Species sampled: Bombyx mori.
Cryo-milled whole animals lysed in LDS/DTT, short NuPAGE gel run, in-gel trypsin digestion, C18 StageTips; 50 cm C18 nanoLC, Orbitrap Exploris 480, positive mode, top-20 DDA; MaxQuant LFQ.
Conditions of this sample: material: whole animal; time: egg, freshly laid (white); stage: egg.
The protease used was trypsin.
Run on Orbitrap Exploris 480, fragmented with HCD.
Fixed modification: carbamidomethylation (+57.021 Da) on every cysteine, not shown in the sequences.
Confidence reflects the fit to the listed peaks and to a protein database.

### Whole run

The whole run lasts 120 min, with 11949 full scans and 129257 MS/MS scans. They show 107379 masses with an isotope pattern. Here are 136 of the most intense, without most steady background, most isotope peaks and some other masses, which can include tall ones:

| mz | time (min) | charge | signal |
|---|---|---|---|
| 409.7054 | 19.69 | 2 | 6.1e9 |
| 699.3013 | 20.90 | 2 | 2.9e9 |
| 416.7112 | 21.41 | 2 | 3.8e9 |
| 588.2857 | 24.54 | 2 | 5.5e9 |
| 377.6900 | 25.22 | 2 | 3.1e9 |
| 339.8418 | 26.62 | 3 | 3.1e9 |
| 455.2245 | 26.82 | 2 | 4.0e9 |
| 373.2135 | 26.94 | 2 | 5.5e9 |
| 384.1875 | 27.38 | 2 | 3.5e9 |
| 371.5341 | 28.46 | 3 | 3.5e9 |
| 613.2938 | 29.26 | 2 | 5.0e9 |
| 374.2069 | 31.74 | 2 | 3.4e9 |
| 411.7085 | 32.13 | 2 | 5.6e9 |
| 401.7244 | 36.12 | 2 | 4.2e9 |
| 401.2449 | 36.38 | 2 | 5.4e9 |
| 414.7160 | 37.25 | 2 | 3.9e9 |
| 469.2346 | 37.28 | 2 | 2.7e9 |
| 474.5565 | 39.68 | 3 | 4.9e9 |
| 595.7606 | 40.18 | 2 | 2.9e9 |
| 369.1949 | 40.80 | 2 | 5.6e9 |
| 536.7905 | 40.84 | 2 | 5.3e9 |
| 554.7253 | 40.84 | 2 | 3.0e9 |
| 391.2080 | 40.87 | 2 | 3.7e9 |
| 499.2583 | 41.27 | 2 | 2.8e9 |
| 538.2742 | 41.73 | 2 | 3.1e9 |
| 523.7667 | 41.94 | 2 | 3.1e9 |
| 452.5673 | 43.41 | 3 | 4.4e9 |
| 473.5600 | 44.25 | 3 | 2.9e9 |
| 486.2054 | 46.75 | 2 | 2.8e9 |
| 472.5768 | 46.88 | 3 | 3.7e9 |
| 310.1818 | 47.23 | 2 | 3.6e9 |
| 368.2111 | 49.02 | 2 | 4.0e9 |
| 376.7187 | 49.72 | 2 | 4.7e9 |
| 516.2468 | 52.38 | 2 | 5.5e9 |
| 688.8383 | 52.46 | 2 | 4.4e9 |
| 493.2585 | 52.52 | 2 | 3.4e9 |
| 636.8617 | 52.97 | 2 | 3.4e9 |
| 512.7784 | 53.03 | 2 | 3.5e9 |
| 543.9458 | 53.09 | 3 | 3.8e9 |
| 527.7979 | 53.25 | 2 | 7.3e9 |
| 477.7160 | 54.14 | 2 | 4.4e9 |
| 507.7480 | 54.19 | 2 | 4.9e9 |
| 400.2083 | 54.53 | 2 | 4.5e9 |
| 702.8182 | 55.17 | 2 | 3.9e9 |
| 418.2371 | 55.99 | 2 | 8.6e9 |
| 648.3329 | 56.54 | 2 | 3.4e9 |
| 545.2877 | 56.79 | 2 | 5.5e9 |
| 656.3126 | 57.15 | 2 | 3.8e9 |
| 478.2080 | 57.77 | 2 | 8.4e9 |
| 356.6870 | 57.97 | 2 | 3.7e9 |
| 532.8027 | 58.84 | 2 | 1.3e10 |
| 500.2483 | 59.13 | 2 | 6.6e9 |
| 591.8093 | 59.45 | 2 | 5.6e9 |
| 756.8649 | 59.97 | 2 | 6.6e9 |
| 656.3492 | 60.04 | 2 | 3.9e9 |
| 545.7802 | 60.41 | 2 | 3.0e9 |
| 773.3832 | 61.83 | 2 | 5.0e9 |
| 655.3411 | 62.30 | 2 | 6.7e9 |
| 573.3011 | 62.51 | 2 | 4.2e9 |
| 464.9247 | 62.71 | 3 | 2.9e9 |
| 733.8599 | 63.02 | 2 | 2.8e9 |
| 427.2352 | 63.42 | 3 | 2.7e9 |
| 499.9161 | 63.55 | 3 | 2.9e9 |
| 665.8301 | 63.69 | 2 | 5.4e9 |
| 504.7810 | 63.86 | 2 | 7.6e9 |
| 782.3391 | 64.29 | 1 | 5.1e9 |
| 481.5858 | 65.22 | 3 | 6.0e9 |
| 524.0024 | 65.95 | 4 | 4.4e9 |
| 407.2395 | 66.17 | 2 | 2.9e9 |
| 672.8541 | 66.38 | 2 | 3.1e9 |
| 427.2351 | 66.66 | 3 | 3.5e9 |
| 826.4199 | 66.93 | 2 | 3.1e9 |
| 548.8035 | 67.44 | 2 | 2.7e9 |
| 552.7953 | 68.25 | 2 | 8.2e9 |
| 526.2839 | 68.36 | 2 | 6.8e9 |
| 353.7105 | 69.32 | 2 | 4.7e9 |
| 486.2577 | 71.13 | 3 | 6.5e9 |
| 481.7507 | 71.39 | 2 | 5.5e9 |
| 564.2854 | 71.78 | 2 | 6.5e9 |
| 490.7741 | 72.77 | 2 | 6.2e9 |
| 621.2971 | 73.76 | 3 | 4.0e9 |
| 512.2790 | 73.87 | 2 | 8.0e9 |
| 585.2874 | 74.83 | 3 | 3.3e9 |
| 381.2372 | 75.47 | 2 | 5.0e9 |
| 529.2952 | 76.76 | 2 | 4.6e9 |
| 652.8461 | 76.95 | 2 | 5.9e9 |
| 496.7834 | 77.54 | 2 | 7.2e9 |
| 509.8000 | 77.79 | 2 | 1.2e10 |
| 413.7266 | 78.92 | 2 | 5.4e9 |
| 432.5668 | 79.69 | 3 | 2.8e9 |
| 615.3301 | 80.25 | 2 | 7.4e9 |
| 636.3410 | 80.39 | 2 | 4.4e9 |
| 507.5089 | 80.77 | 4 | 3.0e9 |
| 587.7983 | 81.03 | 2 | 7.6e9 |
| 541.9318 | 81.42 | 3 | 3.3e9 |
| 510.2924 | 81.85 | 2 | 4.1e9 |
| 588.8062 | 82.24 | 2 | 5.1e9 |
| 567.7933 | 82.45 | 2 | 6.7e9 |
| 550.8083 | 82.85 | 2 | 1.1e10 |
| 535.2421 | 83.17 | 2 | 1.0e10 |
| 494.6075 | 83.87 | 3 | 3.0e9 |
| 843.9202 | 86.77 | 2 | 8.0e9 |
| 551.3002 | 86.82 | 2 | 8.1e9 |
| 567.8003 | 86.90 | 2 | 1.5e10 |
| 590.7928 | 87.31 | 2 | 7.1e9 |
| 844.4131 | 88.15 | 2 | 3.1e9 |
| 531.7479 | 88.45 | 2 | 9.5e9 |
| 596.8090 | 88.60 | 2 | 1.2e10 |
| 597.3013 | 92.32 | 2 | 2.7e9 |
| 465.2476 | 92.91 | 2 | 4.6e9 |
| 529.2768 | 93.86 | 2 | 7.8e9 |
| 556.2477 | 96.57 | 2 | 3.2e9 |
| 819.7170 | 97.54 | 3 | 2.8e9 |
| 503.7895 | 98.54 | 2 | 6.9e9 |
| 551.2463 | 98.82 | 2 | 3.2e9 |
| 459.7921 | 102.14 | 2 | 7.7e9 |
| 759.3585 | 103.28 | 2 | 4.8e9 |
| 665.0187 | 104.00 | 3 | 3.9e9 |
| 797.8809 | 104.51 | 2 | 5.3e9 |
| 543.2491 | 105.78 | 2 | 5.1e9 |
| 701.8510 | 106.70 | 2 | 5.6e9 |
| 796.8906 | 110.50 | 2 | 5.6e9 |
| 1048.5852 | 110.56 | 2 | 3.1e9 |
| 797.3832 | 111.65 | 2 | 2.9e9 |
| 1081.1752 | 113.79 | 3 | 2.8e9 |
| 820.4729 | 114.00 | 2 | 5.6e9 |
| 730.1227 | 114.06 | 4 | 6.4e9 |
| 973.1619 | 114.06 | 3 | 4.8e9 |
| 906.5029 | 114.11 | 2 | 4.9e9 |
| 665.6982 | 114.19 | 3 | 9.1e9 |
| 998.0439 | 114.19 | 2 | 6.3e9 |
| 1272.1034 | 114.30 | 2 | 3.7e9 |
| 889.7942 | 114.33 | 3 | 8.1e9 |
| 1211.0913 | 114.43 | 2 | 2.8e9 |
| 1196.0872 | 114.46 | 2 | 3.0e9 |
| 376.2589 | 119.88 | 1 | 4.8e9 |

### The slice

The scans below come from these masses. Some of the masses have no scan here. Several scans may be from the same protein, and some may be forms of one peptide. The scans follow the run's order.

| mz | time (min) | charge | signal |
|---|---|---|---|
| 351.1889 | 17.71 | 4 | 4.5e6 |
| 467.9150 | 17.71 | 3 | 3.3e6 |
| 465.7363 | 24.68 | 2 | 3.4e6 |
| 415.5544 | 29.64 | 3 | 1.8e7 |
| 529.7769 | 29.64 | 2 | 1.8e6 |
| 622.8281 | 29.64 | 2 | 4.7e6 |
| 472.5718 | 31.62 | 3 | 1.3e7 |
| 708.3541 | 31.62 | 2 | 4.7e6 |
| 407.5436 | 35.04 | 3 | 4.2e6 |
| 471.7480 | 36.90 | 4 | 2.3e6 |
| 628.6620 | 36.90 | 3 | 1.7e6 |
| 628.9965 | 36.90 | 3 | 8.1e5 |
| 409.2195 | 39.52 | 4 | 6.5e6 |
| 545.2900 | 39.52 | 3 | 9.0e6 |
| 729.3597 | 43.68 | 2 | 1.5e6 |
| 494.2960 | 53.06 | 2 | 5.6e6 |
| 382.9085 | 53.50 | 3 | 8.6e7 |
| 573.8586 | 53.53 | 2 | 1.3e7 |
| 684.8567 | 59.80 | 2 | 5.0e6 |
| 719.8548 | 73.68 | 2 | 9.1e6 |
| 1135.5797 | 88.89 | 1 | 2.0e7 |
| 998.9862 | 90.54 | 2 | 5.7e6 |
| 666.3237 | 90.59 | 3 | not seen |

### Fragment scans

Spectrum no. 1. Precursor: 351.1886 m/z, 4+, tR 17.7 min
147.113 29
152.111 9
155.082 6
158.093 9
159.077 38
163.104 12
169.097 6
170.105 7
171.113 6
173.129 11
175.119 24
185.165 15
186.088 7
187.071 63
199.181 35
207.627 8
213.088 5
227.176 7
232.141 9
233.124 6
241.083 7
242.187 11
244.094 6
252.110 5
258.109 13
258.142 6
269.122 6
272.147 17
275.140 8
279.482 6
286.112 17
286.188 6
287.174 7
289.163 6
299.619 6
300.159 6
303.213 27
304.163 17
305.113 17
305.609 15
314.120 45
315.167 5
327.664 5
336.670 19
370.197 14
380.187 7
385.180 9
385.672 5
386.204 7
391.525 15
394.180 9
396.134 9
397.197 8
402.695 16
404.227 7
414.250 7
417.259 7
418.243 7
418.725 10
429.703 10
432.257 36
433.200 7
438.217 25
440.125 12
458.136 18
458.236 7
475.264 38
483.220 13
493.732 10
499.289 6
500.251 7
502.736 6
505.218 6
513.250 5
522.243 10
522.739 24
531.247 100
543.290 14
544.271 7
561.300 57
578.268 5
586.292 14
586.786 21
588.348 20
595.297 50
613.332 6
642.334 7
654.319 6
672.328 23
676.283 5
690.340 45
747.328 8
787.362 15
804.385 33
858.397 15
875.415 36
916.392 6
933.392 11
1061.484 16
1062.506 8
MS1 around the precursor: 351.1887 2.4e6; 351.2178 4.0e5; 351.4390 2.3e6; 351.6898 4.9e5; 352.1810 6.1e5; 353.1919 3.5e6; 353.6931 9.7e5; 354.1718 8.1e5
Identified fragments:
| m/z | ion |
|---|---|
| 147.113 | y1 |
| 152.111 | y2^2+ |
| 158.093 | internal AN-CO |
| 159.077 | internal GE-CO |
| 185.165 | a2 |
| 186.088 | internal AN |
| 187.071 | internal GE |
| 207.627 | y3-H2O^2+ |
| 242.187 | internal LK |
| 244.094 | internal NE |
| 258.109 | internal GEA |
| 272.147 | y4-H2O^2+ |
| 286.188 | y2-NH3 |
| 303.213 | y2 |
| 315.167 | internal KGE |
| 336.670 | y5-H2O^2+ |
| 386.204 | internal KGEA |
| 394.180 | y6-NH3^2+ |
| 397.197 | y10^3+ |
| 402.695 | y6^2+ |
| 414.250 | y3-H2O |
| 429.703 | y7-NH3^2+ |
| 432.257 | y3 |
| 438.217 | y7^2+ |
| 493.732 | y8-H2O^2+ |
| 502.736 | y8^2+ |
| 522.243 | y9-H2O^2+ |
| 522.739 | y9-NH3^2+ |
| 531.247 | y9^2+ |
| 543.290 | y4-H2O |
| 544.271 | y4-NH3 |
| 561.300 | y4 |
| 586.292 | y10-H2O^2+ |
| 586.786 | y10-NH3^2+ |
| 595.297 | y10^2+ |
| 672.328 | y5-H2O |
| 690.340 | y5 |
| 787.362 | y6-NH3 |
| 804.385 | y6 |
| 858.397 | y7-NH3 |
| 875.415 | y7 |
| 1061.484 | y9 |
Peptide candidates:
1. VLKGEANEEERK (confidence 99%)

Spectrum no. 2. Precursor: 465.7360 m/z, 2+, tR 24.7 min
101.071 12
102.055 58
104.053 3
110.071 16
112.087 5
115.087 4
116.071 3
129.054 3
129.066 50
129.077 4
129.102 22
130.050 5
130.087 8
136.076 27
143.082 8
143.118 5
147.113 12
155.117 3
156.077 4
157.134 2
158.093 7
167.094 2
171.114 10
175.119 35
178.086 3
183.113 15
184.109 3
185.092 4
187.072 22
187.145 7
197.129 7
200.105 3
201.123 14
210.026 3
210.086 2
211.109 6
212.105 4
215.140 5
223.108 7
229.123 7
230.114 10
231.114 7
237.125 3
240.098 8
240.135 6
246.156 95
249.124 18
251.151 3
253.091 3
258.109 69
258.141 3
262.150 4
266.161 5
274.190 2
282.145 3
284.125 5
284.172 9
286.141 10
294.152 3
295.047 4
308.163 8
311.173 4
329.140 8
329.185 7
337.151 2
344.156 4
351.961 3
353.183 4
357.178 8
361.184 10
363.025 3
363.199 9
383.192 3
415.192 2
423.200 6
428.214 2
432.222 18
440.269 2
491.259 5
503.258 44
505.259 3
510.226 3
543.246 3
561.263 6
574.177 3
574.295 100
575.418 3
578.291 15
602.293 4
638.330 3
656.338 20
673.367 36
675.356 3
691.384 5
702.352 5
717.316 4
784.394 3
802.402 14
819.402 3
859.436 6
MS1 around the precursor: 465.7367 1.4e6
Identified fragments:
| m/z | ion |
|---|---|
| 101.071 | a2 |
| 102.055 | imm(E) |
| 112.087 | imm(R-NH3) |
| 115.087 | internal AA-CO |
| 129.066 | b2 |
| 143.082 | internal AA |
| 143.118 | internal VA-CO |
| 158.093 | y1-NH3 |
| 171.114 | internal VA |
| 175.119 | y1 |
| 187.072 | internal GE |
| 230.114 | a3 |
| 240.098 | b3-H2O |
| 246.156 | y2 |
| 258.109 | b3 |
| 286.141 | internal GEV |
| 329.185 | a4 |
| 344.156 | y3-NH3 |
| 357.178 | b4 |
| 361.184 | y3 |
| 415.192 | y4-NH3 |
| 428.214 | b5 |
| 432.222 | y4 |
| 503.258 | y5 |
| 574.295 | y6 |
| 656.338 | y7-NH3 |
| 673.367 | y7 |
| 784.394 | y8-H2O |
| 802.402 | y8 |
| 859.436 | y9 |
Peptide candidates:
1. AGEVAAADAR (confidence 99%)

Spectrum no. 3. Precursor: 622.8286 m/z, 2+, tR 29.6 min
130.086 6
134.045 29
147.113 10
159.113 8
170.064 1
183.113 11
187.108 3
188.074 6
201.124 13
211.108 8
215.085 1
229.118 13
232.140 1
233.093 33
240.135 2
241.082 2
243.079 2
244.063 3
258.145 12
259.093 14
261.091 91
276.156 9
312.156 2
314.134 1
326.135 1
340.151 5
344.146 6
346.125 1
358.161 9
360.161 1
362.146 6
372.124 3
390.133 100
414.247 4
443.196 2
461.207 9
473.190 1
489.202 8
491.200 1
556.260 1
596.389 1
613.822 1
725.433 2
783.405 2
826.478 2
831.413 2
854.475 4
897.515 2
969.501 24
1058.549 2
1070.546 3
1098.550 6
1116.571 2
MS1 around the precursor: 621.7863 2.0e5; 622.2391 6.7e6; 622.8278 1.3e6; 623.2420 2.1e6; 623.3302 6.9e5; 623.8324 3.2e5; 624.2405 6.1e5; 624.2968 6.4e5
Identified fragments:
| m/z | ion |
|---|---|
| 130.086 | y1-NH3 |
| 147.113 | y1 |
| 159.113 | a2 |
| 187.108 | b2 |
| 240.135 | b3-H2O |
| 258.145 | b3 |
| 276.156 | y2 |
| 414.247 | b4 |
| 613.822 | precursor-H2O^2+ |
| 725.433 | b7 |
| 826.478 | a8 |
| 831.413 | y7 |
| 854.475 | b8 |
| 969.501 | b9 |
| 1058.549 | y9 |
| 1070.546 | a10 |
| 1098.550 | b10 |
Peptide candidates:
1. SVARPITEDEK (confidence 99%)

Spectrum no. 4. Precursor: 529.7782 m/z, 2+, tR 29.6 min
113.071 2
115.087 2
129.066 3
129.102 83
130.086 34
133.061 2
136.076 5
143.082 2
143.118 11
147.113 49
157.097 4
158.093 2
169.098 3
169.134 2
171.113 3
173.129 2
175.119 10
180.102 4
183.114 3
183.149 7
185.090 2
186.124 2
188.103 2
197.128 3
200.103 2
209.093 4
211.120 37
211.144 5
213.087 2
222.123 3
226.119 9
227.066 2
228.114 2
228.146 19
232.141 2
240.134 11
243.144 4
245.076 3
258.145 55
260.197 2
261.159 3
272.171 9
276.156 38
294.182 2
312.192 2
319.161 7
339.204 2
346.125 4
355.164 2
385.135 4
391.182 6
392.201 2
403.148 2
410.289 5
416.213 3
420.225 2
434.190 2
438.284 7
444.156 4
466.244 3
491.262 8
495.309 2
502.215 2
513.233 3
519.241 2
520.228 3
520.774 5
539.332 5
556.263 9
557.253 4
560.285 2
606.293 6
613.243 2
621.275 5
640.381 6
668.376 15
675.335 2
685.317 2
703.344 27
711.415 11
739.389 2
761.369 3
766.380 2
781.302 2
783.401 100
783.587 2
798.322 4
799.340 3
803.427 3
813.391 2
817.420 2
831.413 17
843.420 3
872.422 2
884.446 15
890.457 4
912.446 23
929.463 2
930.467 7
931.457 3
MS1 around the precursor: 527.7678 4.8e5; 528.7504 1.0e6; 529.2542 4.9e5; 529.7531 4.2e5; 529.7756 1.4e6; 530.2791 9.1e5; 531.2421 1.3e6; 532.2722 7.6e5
Relative to scan 3, this peptide measures about 186.10 Da lighter. The two peak together, so the shorter may have broken off the longer in the ion source. The peaks in common include scan 3's y1, y2 and y7. Moved by the same mass: scan 3's b4 to 228.146 (b2 here), b7 to 539.332 (b5 here), b8 to 668.376 (b6 here), b9 to 783.401 (b7 here), b10 to 912.446 (b8 here).
Identified fragments:
| m/z | ion |
|---|---|
| 129.102 | y1-H2O |
| 130.086 | y1-NH3 |
| 147.113 | y1 |
| 183.149 | internal PI-CO |
| 211.120 | b2-NH3 |
| 211.144 | internal PI |
| 227.066 | internal ED-H2O |
| 228.146 | b2 |
| 245.076 | internal ED |
| 258.145 | y2-H2O |
| 276.156 | y2 |
| 294.182 | internal PIT-H2O |
| 312.192 | internal PIT |
| 346.125 | internal TED |
| 391.182 | y3 |
| 392.201 | b7^2+ |
| 410.289 | a4 |
| 416.213 | y7^2+ |
| 438.284 | b4 |
| 502.215 | y4-H2O |
| 520.228 | y4 |
| 520.774 | precursor-H2O^2+ |
| 539.332 | b5 |
| 556.263 | internal PITED |
| 621.275 | y5 |
| 640.381 | a6 |
| 668.376 | b6 |
| 766.380 | b7-NH3 |
| 783.401 | b7 |
| 831.413 | y7 |
| 884.446 | a8 |
| 912.446 | b8 |
Peptide candidates:
1. ARPITEDEK (confidence 99%)

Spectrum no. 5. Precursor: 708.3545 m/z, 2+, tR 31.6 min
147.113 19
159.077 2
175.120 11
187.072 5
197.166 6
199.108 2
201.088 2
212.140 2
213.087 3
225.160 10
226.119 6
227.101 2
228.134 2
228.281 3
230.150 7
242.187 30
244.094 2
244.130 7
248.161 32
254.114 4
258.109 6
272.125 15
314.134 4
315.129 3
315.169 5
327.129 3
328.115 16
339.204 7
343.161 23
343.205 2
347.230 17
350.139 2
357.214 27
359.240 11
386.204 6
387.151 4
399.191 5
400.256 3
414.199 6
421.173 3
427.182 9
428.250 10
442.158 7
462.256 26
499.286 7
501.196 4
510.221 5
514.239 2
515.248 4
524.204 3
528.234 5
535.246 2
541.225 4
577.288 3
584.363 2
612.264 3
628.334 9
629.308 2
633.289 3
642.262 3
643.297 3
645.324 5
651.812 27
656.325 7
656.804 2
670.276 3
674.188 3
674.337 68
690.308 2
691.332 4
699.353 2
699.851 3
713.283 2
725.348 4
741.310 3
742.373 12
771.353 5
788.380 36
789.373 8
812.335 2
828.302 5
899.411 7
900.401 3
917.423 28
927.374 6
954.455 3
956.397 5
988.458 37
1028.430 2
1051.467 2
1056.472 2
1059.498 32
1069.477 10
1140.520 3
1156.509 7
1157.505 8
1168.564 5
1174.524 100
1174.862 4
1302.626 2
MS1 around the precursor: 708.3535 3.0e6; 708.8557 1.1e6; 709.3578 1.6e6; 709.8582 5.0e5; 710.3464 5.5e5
Identified fragments:
| m/z | ion |
|---|---|
| 147.113 | y1 |
| 159.077 | internal DA-CO |
| 187.072 | internal DA |
| 201.088 | internal AE |
| 213.087 | internal PD |
| 225.160 | b2-NH3 |
| 230.150 | y2-H2O |
| 242.187 | b2 |
| 244.094 | internal EN |
| 244.130 | internal KD |
| 248.161 | y2 |
| 254.114 | internal AAE-H2O |
| 258.109 | internal DAA |
| 272.125 | internal AAE |
| 315.129 | internal AEN |
| 315.169 | internal KDA |
| 327.129 | internal NPD |
| 328.115 | internal PDD |
| 339.204 | b3-H2O |
| 347.230 | y3 |
| 357.214 | b3 |
| 386.204 | internal KDAA |
| 387.151 | internal DAAE |
| 400.256 | a4 |
| 427.182 | internal PDDV |
| 428.250 | b4 |
| 442.158 | internal NPDD |
| 462.256 | y4 |
| 499.286 | b5 |
| 528.234 | internal PDDVT |
| 535.246 | b10^2+ |
| 577.288 | y5 |
| 628.334 | b6 |
| 643.297 | y12-NH3^2+ |
| 651.812 | y12^2+ |
| 656.325 | y6-H2O |
| 674.337 | y6 |
| 699.353 | precursor-H2O^2+ |
| 699.851 | precursor-H2O^2+ isotope |
| 725.348 | b7-NH3 |
| 742.373 | b7 |
| 771.353 | y7-NH3 |
| 788.380 | y7 |
| 899.411 | y8-H2O |
| 900.401 | y8-NH3 |
| 917.423 | y8 |
| 954.455 | b9 |
| 988.458 | y9 |
| 1051.467 | b10-H2O |
| 1059.498 | y10 |
| 1069.477 | b10 |
| 1156.509 | y11-H2O |
| 1157.505 | y11-NH3 |
| 1174.524 | y11 |
| 1302.626 | y12 |
Peptide candidates:
1. LKDAAENPDDVTK (confidence 99%)

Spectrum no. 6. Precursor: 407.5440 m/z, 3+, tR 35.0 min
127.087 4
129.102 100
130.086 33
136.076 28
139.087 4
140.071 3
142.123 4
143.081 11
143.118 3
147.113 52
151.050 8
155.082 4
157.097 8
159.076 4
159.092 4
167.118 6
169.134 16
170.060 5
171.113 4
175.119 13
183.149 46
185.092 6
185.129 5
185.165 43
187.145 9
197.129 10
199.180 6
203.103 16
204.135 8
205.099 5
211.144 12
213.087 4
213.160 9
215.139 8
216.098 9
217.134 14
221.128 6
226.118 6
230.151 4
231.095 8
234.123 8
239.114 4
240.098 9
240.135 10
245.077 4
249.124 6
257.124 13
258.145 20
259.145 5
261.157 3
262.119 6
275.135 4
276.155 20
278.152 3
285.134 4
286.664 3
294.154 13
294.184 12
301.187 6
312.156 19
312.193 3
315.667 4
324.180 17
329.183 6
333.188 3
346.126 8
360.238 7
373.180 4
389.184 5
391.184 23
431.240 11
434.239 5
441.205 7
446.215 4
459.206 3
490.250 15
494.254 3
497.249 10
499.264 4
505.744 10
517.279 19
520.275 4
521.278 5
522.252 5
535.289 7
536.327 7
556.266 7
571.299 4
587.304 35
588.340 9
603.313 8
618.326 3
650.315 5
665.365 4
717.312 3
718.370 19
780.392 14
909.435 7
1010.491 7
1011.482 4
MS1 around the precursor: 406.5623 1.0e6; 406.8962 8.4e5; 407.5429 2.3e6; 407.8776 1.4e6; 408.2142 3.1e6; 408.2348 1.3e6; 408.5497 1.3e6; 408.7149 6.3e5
Identified fragments:
| m/z | ion |
|---|---|
| 129.102 | y1-H2O |
| 130.086 | y1-NH3 |
| 147.113 | y1 |
| 183.149 | a2 |
| 211.144 | b2 |
| 294.184 | y2 |
| 312.193 | b3 |
| 324.180 | y5-H2O^2+ |
| 333.188 | y5^2+ |
| 346.126 | internal TED |
| 446.215 | y7-H2O^2+ |
| 505.744 | y8^2+ |
| 536.327 | y4 |
| 556.266 | b5 |
| 665.365 | y5 |
| 780.392 | y6 |
| 909.435 | y7 |
| 1010.491 | y8 |
Peptide candidates:
1. PITEDEKNFK (confidence 99%)

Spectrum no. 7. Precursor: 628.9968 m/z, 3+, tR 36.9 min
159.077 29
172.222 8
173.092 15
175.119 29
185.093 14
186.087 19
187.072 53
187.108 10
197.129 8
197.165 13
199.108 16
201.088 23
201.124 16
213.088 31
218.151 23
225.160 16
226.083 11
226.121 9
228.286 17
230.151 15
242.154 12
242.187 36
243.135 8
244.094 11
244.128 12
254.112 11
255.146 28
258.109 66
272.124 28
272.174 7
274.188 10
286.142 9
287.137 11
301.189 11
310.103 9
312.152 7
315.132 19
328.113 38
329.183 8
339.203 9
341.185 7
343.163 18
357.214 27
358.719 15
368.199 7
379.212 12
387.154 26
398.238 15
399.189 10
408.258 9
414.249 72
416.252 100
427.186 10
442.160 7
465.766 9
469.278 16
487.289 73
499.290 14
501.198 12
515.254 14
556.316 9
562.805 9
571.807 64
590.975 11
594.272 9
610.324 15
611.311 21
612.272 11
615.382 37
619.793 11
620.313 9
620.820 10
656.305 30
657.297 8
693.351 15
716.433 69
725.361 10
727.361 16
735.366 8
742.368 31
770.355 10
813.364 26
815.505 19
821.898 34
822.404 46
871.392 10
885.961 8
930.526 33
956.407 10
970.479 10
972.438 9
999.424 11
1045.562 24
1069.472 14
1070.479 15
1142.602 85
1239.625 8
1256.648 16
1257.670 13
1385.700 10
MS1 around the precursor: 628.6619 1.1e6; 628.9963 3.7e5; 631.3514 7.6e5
Identified fragments:
| m/z | ion |
|---|---|
| 159.077 | internal DA-CO |
| 173.092 | internal TA |
| 185.093 | internal PD-CO |
| 187.072 | internal DA |
| 199.108 | internal PT |
| 201.088 | internal AE |
| 201.124 | y2-NH3 |
| 213.088 | internal PD |
| 218.151 | y2 |
| 225.160 | b2-NH3 |
| 226.083 | internal EN-H2O |
| 230.151 | internal TK |
| 242.187 | b2 |
| 244.094 | internal EN |
| 244.128 | internal KD |
| 254.112 | internal AAE-H2O |
| 258.109 | internal DAA |
| 272.124 | internal AAE |
| 301.189 | y3-H2O |
| 315.132 | internal AEN |
| 328.113 | internal PDD |
| 339.203 | b3-H2O |
| 341.185 | internal APTA |
| 357.214 | b3 |
| 358.719 | y7^2+ |
| 387.154 | internal DAAE |
| 398.238 | y4-H2O |
| 408.258 | y8^2+ |
| 416.252 | y4 |
| 427.186 | internal PDDV |
| 442.160 | internal NPDD |
| 465.766 | y9^2+ |
| 469.278 | y5-H2O |
| 487.289 | y5 |
| 499.290 | b5 |
| 562.805 | y11-H2O^2+ |
| 571.807 | y11^2+ |
| 610.324 | b6-H2O |
| 611.311 | b6-NH3 |
| 615.382 | y6 |
| 620.313 | y12-NH3^2+ |
| 620.820 | y12-NH3^2+ isotope |
| 693.351 | y13^2+ |
| 716.433 | y7 |
| 742.368 | b7 |
| 815.505 | y8 |
| 821.898 | y16^2+ |
| 822.404 | b8-NH3 |
| 885.961 | y17^2+ |
| 930.526 | y9 |
| 1045.562 | y10 |
| 1069.472 | b10 |
| 1070.479 | b10 isotope |
| 1142.602 | y11 |
| 1239.625 | y12-NH3 |
| 1256.648 | y12 |
| 1385.700 | y13 |
Peptide candidates:
1. LKDAAENPDDVTKAPTAK at M+1 (confidence 99%)

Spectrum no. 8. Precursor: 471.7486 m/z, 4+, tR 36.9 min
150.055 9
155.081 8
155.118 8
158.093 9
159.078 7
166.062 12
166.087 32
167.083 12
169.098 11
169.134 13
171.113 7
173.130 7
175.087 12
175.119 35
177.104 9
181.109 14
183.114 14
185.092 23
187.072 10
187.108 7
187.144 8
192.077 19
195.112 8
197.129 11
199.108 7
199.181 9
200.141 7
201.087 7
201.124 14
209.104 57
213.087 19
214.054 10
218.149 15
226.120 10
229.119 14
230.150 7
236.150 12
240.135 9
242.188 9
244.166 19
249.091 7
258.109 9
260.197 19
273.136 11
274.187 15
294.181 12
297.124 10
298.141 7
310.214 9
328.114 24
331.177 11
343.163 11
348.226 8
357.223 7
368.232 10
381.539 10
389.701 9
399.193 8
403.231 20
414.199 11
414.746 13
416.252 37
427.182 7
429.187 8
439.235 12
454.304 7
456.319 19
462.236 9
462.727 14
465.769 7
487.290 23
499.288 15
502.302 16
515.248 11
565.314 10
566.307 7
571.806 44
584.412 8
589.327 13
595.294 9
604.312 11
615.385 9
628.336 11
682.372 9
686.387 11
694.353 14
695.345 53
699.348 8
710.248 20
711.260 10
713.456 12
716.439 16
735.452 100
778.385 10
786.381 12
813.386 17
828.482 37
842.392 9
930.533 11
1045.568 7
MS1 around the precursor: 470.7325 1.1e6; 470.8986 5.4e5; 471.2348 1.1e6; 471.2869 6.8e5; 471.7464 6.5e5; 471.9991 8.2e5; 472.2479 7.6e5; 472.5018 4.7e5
Compared with scan 5, the neutral mass is about 468.27 Da heavier. Shared peaks include scan 5's b2, b5 and b6. Shifted by that mass: that scan's y1 to 615.385 (y6 here), y2 to 716.439 (y7 here), y4 to 930.533 (y9 here), y5 to 1045.568 (y10 here).
Identified fragments:
| m/z | ion |
|---|---|
| 200.141 | y2-H2O |
| 201.124 | y2-NH3 |
| 218.149 | y2 |
| 242.188 | b2 |
| 381.539 | y11^3+ |
| 416.252 | y4 |
| 465.769 | y9^2+ |
| 487.290 | y5 |
| 499.288 | b5 |
| 571.806 | y11^2+ |
| 615.385 | y6 |
| 628.336 | b6 |
| 699.348 | b13^2+ |
| 716.439 | y7 |
| 813.386 | y16-NH3^2+ |
| 930.533 | y9 |
| 1045.568 | y10 |
Peptide candidates:
1. LKDAAENPDDVTKAPTAK (confidence 99%)

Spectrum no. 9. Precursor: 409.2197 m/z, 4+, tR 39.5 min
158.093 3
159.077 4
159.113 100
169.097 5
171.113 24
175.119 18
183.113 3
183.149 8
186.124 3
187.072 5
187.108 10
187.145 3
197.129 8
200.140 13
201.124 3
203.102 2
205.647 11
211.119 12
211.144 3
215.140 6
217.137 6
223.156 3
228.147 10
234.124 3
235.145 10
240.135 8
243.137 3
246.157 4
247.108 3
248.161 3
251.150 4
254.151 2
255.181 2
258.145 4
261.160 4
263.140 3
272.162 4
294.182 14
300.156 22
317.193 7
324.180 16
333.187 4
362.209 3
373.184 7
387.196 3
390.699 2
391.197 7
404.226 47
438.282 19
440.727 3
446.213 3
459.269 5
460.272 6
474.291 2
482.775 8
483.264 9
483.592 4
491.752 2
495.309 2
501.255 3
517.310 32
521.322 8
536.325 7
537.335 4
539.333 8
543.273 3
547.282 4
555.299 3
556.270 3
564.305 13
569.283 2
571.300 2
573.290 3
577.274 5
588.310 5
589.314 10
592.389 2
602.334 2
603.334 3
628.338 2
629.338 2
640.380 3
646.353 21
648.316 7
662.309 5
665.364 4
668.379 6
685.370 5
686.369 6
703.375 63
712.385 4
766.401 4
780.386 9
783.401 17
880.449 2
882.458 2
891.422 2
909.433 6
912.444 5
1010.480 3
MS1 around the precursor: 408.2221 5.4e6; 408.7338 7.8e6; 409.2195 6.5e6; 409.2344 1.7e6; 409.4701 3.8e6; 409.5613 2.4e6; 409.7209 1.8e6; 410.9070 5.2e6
Relative to scan 3, this peptide measures about 389.21 Da heavier. Recurring here: scan 3's b2 and b3. Shifted by that mass: that scan's y1 to 536.325 (y4 here), y2 to 665.364 (y5 here).
Identified fragments:
| m/z | ion |
|---|---|
| 159.113 | a2 |
| 169.097 | b2-H2O |
| 187.108 | b2 |
| 240.135 | b3-H2O |
| 258.145 | b3 |
| 294.182 | y2 |
| 324.180 | y5-H2O^2+ |
| 333.187 | y5^2+ |
| 390.699 | y6^2+ |
| 391.197 | y3-NH3 |
| 438.282 | internal ARPI |
| 446.213 | y7-H2O^2+ |
| 483.264 | y12^3+ |
| 536.325 | y4 |
| 665.364 | y5 |
| 780.386 | y6 |
| 891.422 | y7-H2O |
| 909.433 | y7 |
| 1010.480 | y8 |
Peptide candidates:
1. SVARPITEDEKNFK (confidence 99%)

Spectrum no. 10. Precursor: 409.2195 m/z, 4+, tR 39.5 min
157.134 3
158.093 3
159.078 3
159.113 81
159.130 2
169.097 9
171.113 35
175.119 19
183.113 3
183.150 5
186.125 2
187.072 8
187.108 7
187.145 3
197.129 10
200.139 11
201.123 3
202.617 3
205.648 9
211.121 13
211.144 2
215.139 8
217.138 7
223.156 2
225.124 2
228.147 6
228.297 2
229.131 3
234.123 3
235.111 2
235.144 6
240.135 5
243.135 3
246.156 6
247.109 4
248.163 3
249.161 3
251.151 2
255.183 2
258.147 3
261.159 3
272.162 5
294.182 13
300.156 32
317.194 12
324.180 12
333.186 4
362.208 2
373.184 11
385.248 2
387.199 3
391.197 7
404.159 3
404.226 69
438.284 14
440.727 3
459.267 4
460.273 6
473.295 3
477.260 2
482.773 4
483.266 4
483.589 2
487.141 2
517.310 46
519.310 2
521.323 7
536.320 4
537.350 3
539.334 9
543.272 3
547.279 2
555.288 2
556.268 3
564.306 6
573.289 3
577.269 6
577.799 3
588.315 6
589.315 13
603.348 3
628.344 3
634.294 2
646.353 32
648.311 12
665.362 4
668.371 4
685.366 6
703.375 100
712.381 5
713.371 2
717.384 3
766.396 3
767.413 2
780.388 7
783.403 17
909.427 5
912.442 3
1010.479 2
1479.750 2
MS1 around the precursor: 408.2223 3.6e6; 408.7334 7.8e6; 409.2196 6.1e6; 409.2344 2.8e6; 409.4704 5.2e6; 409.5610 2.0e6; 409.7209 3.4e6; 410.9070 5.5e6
The same precursor as scan 9 and at about the same time. The peaks in common include scan 9's b3, y2, y4, y5, y5^2+, y6, y7 and y8.
Identified fragments:
| m/z | ion |
|---|---|
| 159.113 | a2 |
| 169.097 | b2-H2O |
| 187.108 | b2 |
| 240.135 | b3-H2O |
| 258.147 | b3 |
| 294.182 | y2 |
| 324.180 | y5-H2O^2+ |
| 333.186 | y5^2+ |
| 391.197 | y3-NH3 |
| 536.320 | y4 |
| 665.362 | y5 |
| 780.388 | y6 |
| 909.427 | y7 |
| 1010.479 | y8 |
Peptide candidates:
1. SVARPITEDEKNFK (confidence 99%)

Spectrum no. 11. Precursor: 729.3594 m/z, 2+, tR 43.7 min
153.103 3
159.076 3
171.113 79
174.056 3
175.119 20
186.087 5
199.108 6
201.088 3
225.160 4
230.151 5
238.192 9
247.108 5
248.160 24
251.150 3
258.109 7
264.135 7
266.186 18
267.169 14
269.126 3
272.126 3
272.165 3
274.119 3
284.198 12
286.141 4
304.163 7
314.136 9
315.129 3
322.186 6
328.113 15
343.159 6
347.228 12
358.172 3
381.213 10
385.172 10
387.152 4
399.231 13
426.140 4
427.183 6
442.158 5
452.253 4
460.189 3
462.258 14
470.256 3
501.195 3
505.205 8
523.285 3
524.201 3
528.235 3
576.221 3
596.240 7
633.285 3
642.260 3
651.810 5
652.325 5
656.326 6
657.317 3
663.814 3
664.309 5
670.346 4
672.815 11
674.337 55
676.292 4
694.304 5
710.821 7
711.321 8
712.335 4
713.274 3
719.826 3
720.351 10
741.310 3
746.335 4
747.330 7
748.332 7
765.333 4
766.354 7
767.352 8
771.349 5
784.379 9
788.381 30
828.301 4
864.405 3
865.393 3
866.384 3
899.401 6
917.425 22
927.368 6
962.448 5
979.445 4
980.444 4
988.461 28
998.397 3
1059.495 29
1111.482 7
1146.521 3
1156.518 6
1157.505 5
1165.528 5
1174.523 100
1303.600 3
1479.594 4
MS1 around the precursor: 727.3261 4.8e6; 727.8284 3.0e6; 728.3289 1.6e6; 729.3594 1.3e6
Against scan 5, this peptide measures about 42.01 Da heavier. Shared peaks include that scan's y4, y6, y7, y8, y9, y10, y11 and y12^2+. Moved by the same mass: that scan's b2 to 284.198, b3 to 399.231, b4 to 470.256, b6 to 670.346, b7 to 784.379.
Identified fragments:
| m/z | ion |
|---|---|
| 201.088 | internal AE |
| 230.151 | y2-H2O |
| 248.160 | y2 |
| 258.109 | internal DAA |
| 266.186 | b2-H2O |
| 267.169 | b2-NH3 |
| 272.126 | internal AAE |
| 284.198 | b2 |
| 315.129 | internal AEN |
| 328.113 | internal PDD |
| 347.228 | y3 |
| 381.213 | b3-H2O |
| 387.152 | internal DAAE |
| 399.231 | b3 |
| 427.183 | internal PDDV |
| 442.158 | internal NPDD |
| 452.253 | b4-H2O |
| 462.258 | y4 |
| 470.256 | b4 |
| 523.285 | b5-H2O |
| 651.810 | y12^2+ |
| 652.325 | b6-H2O |
| 656.326 | y6-H2O |
| 657.317 | y6-NH3 |
| 670.346 | b6 |
| 674.337 | y6 |
| 720.351 | precursor-H2O^2+ |
| 767.352 | b7-NH3 |
| 771.349 | y7-NH3 |
| 784.379 | b7 |
| 788.381 | y7 |
| 864.405 | b8-NH3 |
| 899.401 | y8-H2O |
| 917.425 | y8 |
| 979.445 | b9-NH3 |
| 980.444 | b9-NH3 isotope |
| 988.461 | y9 |
| 1059.495 | y10 |
| 1111.482 | b10 |
| 1156.518 | y11-H2O |
| 1157.505 | y11-NH3 |
| 1174.523 | y11 |
Peptide candidates:
1. [+42.0106]-LKDAAENPDDVTK (confidence 55%)
2. LK[+42.0106]DAAENPDDVTK (confidence 20%)
3. something else (confidence 25%)

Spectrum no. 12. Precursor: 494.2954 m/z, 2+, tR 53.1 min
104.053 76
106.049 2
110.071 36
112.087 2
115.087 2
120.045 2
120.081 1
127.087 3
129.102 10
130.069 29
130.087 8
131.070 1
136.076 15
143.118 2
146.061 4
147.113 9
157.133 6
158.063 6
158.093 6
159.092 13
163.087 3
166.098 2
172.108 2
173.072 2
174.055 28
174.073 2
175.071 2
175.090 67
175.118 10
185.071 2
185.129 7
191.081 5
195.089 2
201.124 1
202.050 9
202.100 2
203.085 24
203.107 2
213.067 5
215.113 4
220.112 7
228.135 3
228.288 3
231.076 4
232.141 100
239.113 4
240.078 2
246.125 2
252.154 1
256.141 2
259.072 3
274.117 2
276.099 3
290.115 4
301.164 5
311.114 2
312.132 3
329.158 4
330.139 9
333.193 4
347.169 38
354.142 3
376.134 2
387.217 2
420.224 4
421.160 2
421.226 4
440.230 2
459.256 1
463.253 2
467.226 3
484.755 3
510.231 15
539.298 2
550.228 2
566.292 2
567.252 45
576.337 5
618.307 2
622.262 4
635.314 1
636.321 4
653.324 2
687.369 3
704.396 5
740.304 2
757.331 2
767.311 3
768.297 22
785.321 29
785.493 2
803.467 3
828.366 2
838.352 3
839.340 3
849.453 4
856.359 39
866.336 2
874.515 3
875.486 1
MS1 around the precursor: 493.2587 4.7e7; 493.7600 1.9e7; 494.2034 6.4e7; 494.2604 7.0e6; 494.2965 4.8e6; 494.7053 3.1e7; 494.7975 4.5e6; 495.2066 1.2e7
Identified fragments:
| m/z | ion |
|---|---|
| 129.102 | y1-H2O |
| 130.087 | y1-NH3 |
| 147.113 | y1 |
| 157.133 | a2 |
| 185.129 | b2 |
| 463.253 | y4 |
| 576.337 | y5 |
| 687.369 | y6-NH3 |
| 704.396 | y6 |
| 803.467 | y7 |
Peptide candidates:
1. LAVQINTTK (confidence 90%)
Further peaks fit a co-eluting peptide: HTDLVSWK, 2+, precursor 493.26. Ions: b2 239.113, y2 333.193, b3 354.142, y3 420.224, b4 467.226, b5 566.292, b6 653.324

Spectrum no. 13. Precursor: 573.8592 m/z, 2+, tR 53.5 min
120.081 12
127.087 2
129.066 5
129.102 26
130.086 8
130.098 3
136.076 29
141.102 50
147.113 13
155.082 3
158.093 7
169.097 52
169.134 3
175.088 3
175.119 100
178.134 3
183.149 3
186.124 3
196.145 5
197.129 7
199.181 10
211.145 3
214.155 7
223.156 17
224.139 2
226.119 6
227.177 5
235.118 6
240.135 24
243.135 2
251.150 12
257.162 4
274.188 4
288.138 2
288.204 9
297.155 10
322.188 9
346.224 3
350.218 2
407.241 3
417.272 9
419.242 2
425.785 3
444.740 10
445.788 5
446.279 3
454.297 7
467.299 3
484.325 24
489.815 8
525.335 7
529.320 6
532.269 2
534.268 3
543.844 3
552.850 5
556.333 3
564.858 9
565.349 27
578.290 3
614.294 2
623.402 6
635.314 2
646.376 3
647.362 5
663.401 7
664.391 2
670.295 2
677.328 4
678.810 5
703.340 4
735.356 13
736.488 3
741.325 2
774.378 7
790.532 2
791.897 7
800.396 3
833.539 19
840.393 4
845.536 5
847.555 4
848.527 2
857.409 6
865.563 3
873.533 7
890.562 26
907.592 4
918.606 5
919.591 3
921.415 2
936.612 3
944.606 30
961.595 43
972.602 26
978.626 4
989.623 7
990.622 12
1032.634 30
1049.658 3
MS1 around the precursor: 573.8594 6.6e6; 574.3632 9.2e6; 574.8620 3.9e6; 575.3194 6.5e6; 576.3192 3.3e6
Identified fragments:
| m/z | ion |
|---|---|
| 127.087 | internal GP-CO |
| 129.066 | internal AG |
| 141.102 | a2 |
| 155.082 | internal GP |
| 158.093 | y1-NH3 |
| 169.097 | b2 |
| 175.119 | y1 |
| 183.149 | internal PL-CO |
| 211.145 | internal PL |
| 226.119 | internal AGP |
| 240.135 | b3 |
| 257.162 | y2-NH3 |
| 274.188 | y2 |
| 297.155 | b4 |
| 417.272 | y7-NH3^2+ |
| 425.785 | y7^2+ |
| 445.788 | y8-NH3^2+ |
| 454.297 | y8^2+ |
| 467.299 | y4-NH3 |
| 484.325 | y4 |
| 489.815 | y9^2+ |
| 525.335 | y10^2+ |
| 564.858 | precursor-H2O^2+ |
| 565.349 | precursor-NH3^2+ |
| 623.402 | y5-NH3 |
| 663.401 | b7 |
| 736.488 | y6-NH3 |
| 833.539 | y7-NH3 |
| 845.536 | a9 |
| 873.533 | b9 |
| 890.562 | y8-NH3 |
| 907.592 | y8 |
| 944.606 | a10 |
| 961.595 | y9-NH3 |
| 972.602 | b10 |
| 978.626 | y9 |
| 1032.634 | y10-NH3 |
| 1049.658 | y10 |
Peptide candidates:
1. PAAGPLRPIVR (confidence 99%)

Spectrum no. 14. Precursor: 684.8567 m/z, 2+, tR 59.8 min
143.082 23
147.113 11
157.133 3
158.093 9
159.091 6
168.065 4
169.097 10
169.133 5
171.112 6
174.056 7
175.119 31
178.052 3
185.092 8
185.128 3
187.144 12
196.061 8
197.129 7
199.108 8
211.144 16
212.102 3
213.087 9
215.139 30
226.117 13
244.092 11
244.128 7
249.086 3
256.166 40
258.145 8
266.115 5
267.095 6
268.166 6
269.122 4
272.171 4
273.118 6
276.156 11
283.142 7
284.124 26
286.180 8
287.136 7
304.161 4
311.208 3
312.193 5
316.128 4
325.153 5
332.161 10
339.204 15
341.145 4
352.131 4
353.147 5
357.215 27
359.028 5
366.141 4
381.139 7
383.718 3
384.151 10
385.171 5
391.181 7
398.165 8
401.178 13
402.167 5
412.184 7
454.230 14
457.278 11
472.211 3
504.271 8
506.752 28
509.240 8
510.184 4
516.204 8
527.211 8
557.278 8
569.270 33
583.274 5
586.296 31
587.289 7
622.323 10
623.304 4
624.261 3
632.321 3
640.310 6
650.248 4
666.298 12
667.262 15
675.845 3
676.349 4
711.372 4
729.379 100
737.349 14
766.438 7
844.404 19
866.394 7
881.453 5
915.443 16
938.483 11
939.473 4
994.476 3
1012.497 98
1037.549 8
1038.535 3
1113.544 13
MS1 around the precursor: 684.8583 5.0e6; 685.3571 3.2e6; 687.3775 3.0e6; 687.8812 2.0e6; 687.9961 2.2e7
Identified fragments:
| m/z | ion |
|---|---|
| 143.082 | b2 |
| 147.113 | y1 |
| 157.133 | internal AL-CO |
| 169.097 | internal PA |
| 171.112 | internal TP-CO |
| 185.092 | internal DP-CO |
| 185.128 | internal AL |
| 187.144 | internal LT-CO |
| 197.129 | internal LT-H2O |
| 199.108 | internal TP |
| 213.087 | internal DP |
| 215.139 | internal LT |
| 226.117 | internal PQ |
| 256.166 | b3 |
| 258.145 | y2-H2O |
| 276.156 | y2 |
| 284.124 | internal PAD |
| 312.193 | internal LTP |
| 339.204 | b4-H2O |
| 341.145 | internal DPQ |
| 357.215 | b4 |
| 385.171 | internal TPAD |
| 391.181 | y3 |
| 412.184 | internal ADPQ |
| 454.230 | internal DPQL |
| 504.271 | y4 |
| 506.752 | y9^2+ |
| 509.240 | internal PADPQ |
| 557.278 | y10^2+ |
| 583.274 | internal PQLDE |
| 622.323 | b7-H2O |
| 632.321 | y5 |
| 675.845 | precursor-H2O^2+ |
| 676.349 | precursor-H2O^2+ isotope |
| 711.372 | y6-H2O |
| 729.379 | y6 |
| 844.404 | y7 |
| 915.443 | y8 |
| 1012.497 | y9 |
| 1113.544 | y10 |
Peptide candidates:
1. AALTPADPQLDEK (confidence 99%)

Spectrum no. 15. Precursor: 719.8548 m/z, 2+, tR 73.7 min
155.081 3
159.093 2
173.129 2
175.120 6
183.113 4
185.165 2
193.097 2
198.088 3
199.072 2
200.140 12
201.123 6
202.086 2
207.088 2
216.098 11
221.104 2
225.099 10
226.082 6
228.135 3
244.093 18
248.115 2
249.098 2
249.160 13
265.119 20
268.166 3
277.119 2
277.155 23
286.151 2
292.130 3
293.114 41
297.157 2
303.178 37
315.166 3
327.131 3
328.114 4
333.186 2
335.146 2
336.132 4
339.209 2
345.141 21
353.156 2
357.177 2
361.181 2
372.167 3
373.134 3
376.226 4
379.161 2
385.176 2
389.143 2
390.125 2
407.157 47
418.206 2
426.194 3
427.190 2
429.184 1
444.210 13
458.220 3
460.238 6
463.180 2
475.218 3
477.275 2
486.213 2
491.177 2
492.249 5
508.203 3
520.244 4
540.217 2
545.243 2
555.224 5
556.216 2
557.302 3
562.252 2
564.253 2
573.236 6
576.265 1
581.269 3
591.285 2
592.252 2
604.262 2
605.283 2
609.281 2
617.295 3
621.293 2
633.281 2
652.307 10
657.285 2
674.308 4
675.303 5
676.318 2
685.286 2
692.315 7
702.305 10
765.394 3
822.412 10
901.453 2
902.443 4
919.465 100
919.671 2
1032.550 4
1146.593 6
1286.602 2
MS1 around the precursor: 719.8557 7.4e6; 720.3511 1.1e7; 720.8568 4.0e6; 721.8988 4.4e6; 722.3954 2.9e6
Identified fragments:
| m/z | ion |
|---|---|
| 155.081 | internal PG |
| 175.120 | y1 |
| 200.140 | internal NL-CO |
| 216.098 | internal EN-CO |
| 226.082 | internal EN-H2O |
| 228.135 | internal NL |
| 244.093 | internal EN |
| 265.119 | a2 |
| 268.166 | internal LPG |
| 286.151 | y2-NH3 |
| 293.114 | b2 |
| 303.178 | y2 |
| 357.177 | internal ENL |
| 379.161 | a3 |
| 389.143 | b3-H2O |
| 407.157 | b3 |
| 418.206 | y3 |
| 460.238 | y8^2+ |
| 492.249 | a4 |
| 520.244 | b4 |
| 581.269 | y4 |
| 617.295 | b5 |
| 652.307 | y5 |
| 657.285 | b6-NH3 |
| 765.394 | y6 |
| 822.412 | y7 |
| 901.453 | y8-H2O |
| 902.443 | y8-NH3 |
| 919.465 | y8 |
| 1032.550 | y9 |
| 1146.593 | y10 |
Peptide candidates:
1. YENLPGIAYDQR (confidence 99%)

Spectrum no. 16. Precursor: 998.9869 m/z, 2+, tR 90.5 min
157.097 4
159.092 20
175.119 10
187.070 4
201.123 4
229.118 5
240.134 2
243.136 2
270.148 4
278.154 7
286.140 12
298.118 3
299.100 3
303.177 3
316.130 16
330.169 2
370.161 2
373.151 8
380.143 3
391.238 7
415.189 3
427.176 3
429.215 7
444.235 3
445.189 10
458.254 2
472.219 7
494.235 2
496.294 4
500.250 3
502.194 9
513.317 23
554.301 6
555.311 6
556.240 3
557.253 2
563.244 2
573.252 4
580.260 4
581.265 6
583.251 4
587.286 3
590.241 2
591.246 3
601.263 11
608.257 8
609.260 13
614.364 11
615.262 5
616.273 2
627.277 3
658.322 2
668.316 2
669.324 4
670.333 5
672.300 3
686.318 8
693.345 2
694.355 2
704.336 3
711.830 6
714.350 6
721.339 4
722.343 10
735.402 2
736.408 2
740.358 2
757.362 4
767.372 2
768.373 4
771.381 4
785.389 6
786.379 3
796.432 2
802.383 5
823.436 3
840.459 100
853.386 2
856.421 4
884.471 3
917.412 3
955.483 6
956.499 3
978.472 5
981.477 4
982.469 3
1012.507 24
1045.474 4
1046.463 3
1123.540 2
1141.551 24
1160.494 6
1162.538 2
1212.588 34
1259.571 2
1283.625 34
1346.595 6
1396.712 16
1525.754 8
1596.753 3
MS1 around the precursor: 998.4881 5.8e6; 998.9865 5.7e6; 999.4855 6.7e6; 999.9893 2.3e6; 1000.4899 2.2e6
Identified fragments:
| m/z | ion |
|---|---|
| 157.097 | b2 |
| 159.092 | imm(W) |
| 175.119 | y1 |
| 187.070 | internal GE |
| 243.136 | internal EL |
| 286.140 | b3 |
| 298.118 | internal EW-H2O |
| 303.177 | y2 |
| 316.130 | internal EW |
| 373.151 | internal GEW |
| 429.215 | internal WEL |
| 472.219 | b4 |
| 496.294 | y4-NH3 |
| 500.250 | internal WELA |
| 502.194 | internal GEWE |
| 513.317 | y4 |
| 583.251 | b5-H2O |
| 601.263 | b5 |
| 614.364 | y5 |
| 714.350 | b6 |
| 767.372 | b7-H2O |
| 785.389 | b7 |
| 823.436 | y7-NH3 |
| 840.459 | y7 |
| 856.421 | b8 |
| 955.483 | y8 |
| 1012.507 | y9 |
| 1123.540 | y10-H2O |
| 1141.551 | y10 |
| 1212.588 | y11 |
| 1283.625 | y12 |
| 1396.712 | y13 |
| 1525.754 | y14 |
Peptide candidates:
1. VGEWELAAEGDPETPLQR (confidence 99%)

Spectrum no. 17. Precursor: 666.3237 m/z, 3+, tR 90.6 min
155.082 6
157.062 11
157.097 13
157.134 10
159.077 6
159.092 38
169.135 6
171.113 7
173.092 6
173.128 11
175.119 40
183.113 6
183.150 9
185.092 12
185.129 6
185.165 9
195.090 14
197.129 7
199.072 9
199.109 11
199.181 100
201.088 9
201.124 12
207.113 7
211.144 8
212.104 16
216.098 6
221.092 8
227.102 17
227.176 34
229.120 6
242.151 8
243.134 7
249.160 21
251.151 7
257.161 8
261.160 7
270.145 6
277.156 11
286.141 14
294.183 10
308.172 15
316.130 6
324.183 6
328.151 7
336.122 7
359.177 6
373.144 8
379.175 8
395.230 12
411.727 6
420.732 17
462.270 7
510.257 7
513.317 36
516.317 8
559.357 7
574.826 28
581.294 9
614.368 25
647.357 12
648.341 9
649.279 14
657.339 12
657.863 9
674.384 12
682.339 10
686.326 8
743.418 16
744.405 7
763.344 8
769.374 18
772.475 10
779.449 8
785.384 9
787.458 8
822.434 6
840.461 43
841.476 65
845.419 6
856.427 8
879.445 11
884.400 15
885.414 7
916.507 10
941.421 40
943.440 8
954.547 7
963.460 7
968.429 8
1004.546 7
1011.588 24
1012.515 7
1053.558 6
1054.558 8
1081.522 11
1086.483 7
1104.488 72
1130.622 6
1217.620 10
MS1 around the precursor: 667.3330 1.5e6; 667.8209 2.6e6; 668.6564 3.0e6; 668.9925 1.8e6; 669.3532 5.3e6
The same neutral mass as scan 16, at another charge and at about the same time. Recurring here: scan 16's b3, b7, b8, y1, y4, y5, y7 and y9.
Identified fragments:
| m/z | ion |
|---|---|
| 157.097 | b2 |
| 159.092 | imm(W) |
| 175.119 | y1 |
| 257.161 | y4^2+ |
| 286.141 | b3 |
| 328.151 | internal PET |
| 411.727 | y7-H2O^2+ |
| 420.732 | y7^2+ |
| 513.317 | y4 |
| 614.368 | y5 |
| 743.418 | y6 |
| 785.384 | b7 |
| 822.434 | y7-H2O |
| 840.461 | y7 |
| 856.427 | b8 |
| 1012.515 | y9 |
Peptide candidates:
1. VGEWELAAEGDPETPLQR (confidence 99%)
Further peaks fit a co-eluting peptide: IIYGDSTADTFK, 2+, precursor 665.83. Ions: b2 227.176, y2 294.183, y3 395.230, y4 510.257, y5 581.294, y6 682.339, y7 769.374, y8 884.400, y9 941.421, y10 1104.488

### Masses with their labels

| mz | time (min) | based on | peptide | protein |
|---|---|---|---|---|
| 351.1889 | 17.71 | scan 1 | VLKGEANEEERK | RpL13 |
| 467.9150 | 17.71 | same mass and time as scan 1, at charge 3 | VLKGEANEEERK | RpL13 |
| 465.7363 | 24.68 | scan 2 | AGEVAAADAR | Dynactin subunit 2 (A0A8R1WKY0) |
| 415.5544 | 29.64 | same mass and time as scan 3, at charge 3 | SVARPITEDEK | RpL13 |
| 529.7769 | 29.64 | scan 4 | ARPITEDEK | RpL13 |
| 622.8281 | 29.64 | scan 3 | SVARPITEDEK | RpL13 |
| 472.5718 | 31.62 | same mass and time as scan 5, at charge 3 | LKDAAENPDDVTK | RpL13 |
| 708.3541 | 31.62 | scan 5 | LKDAAENPDDVTK | RpL13 |
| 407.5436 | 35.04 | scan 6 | PITEDEKNFK | RpL13 |
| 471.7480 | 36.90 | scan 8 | LKDAAENPDDVTKAPTAK | RpL13 |
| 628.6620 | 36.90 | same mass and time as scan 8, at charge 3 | LKDAAENPDDVTKAPTAK | RpL13 |
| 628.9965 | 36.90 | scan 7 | LKDAAENPDDVTKAPTAK at M+1 | RpL13 |
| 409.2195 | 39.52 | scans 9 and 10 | SVARPITEDEKNFK | RpL13 |
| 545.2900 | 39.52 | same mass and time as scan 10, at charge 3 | SVARPITEDEKNFK | RpL13 |
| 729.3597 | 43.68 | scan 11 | [+42.0106]-LKDAAENPDDVTK (uncertain) | RpL13, if the peptide is right |
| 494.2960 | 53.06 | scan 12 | LAVQINTTK | Dynactin subunit 2 (A0A8R1WKY0) |
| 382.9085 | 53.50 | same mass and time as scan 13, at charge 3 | PAAGPLRPIVR | RpL13 |
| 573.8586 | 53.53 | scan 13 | PAAGPLRPIVR | RpL13 |
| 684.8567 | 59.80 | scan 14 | AALTPADPQLDEK | Dynactin subunit 2 (A0A8R1WKY0) |
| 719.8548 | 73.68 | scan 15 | YENLPGIAYDQR | Dynactin subunit 2 (A0A8R1WKY0) |
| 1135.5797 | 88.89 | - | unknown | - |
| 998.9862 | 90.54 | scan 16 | VGEWELAAEGDPETPLQR | Dynactin subunit 2 (A0A8R1WKY0) |
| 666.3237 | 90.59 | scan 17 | VGEWELAAEGDPETPLQR | Dynactin subunit 2 (A0A8R1WKY0) |

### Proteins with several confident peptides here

- Scans 1, 3, 4, 5, 6, 7, 8, 9, 10 and 13: 8 peptides of 60S ribosomal protein L13 (RpL13, Q5UAS6). These scans cover residues 49-59, 132-143, 162-175 and 197-214 of its 220 residues. Scan 11 may belong here too.
- Scans 2, 12, 14, 15, 16 and 17: 5 peptides of Dynactin subunit 2 (101735731, A0A8R1WKY0). These scans cover residues 6-17, 81-98, 131-139, 244-253 and 266-278 of its 371 residues.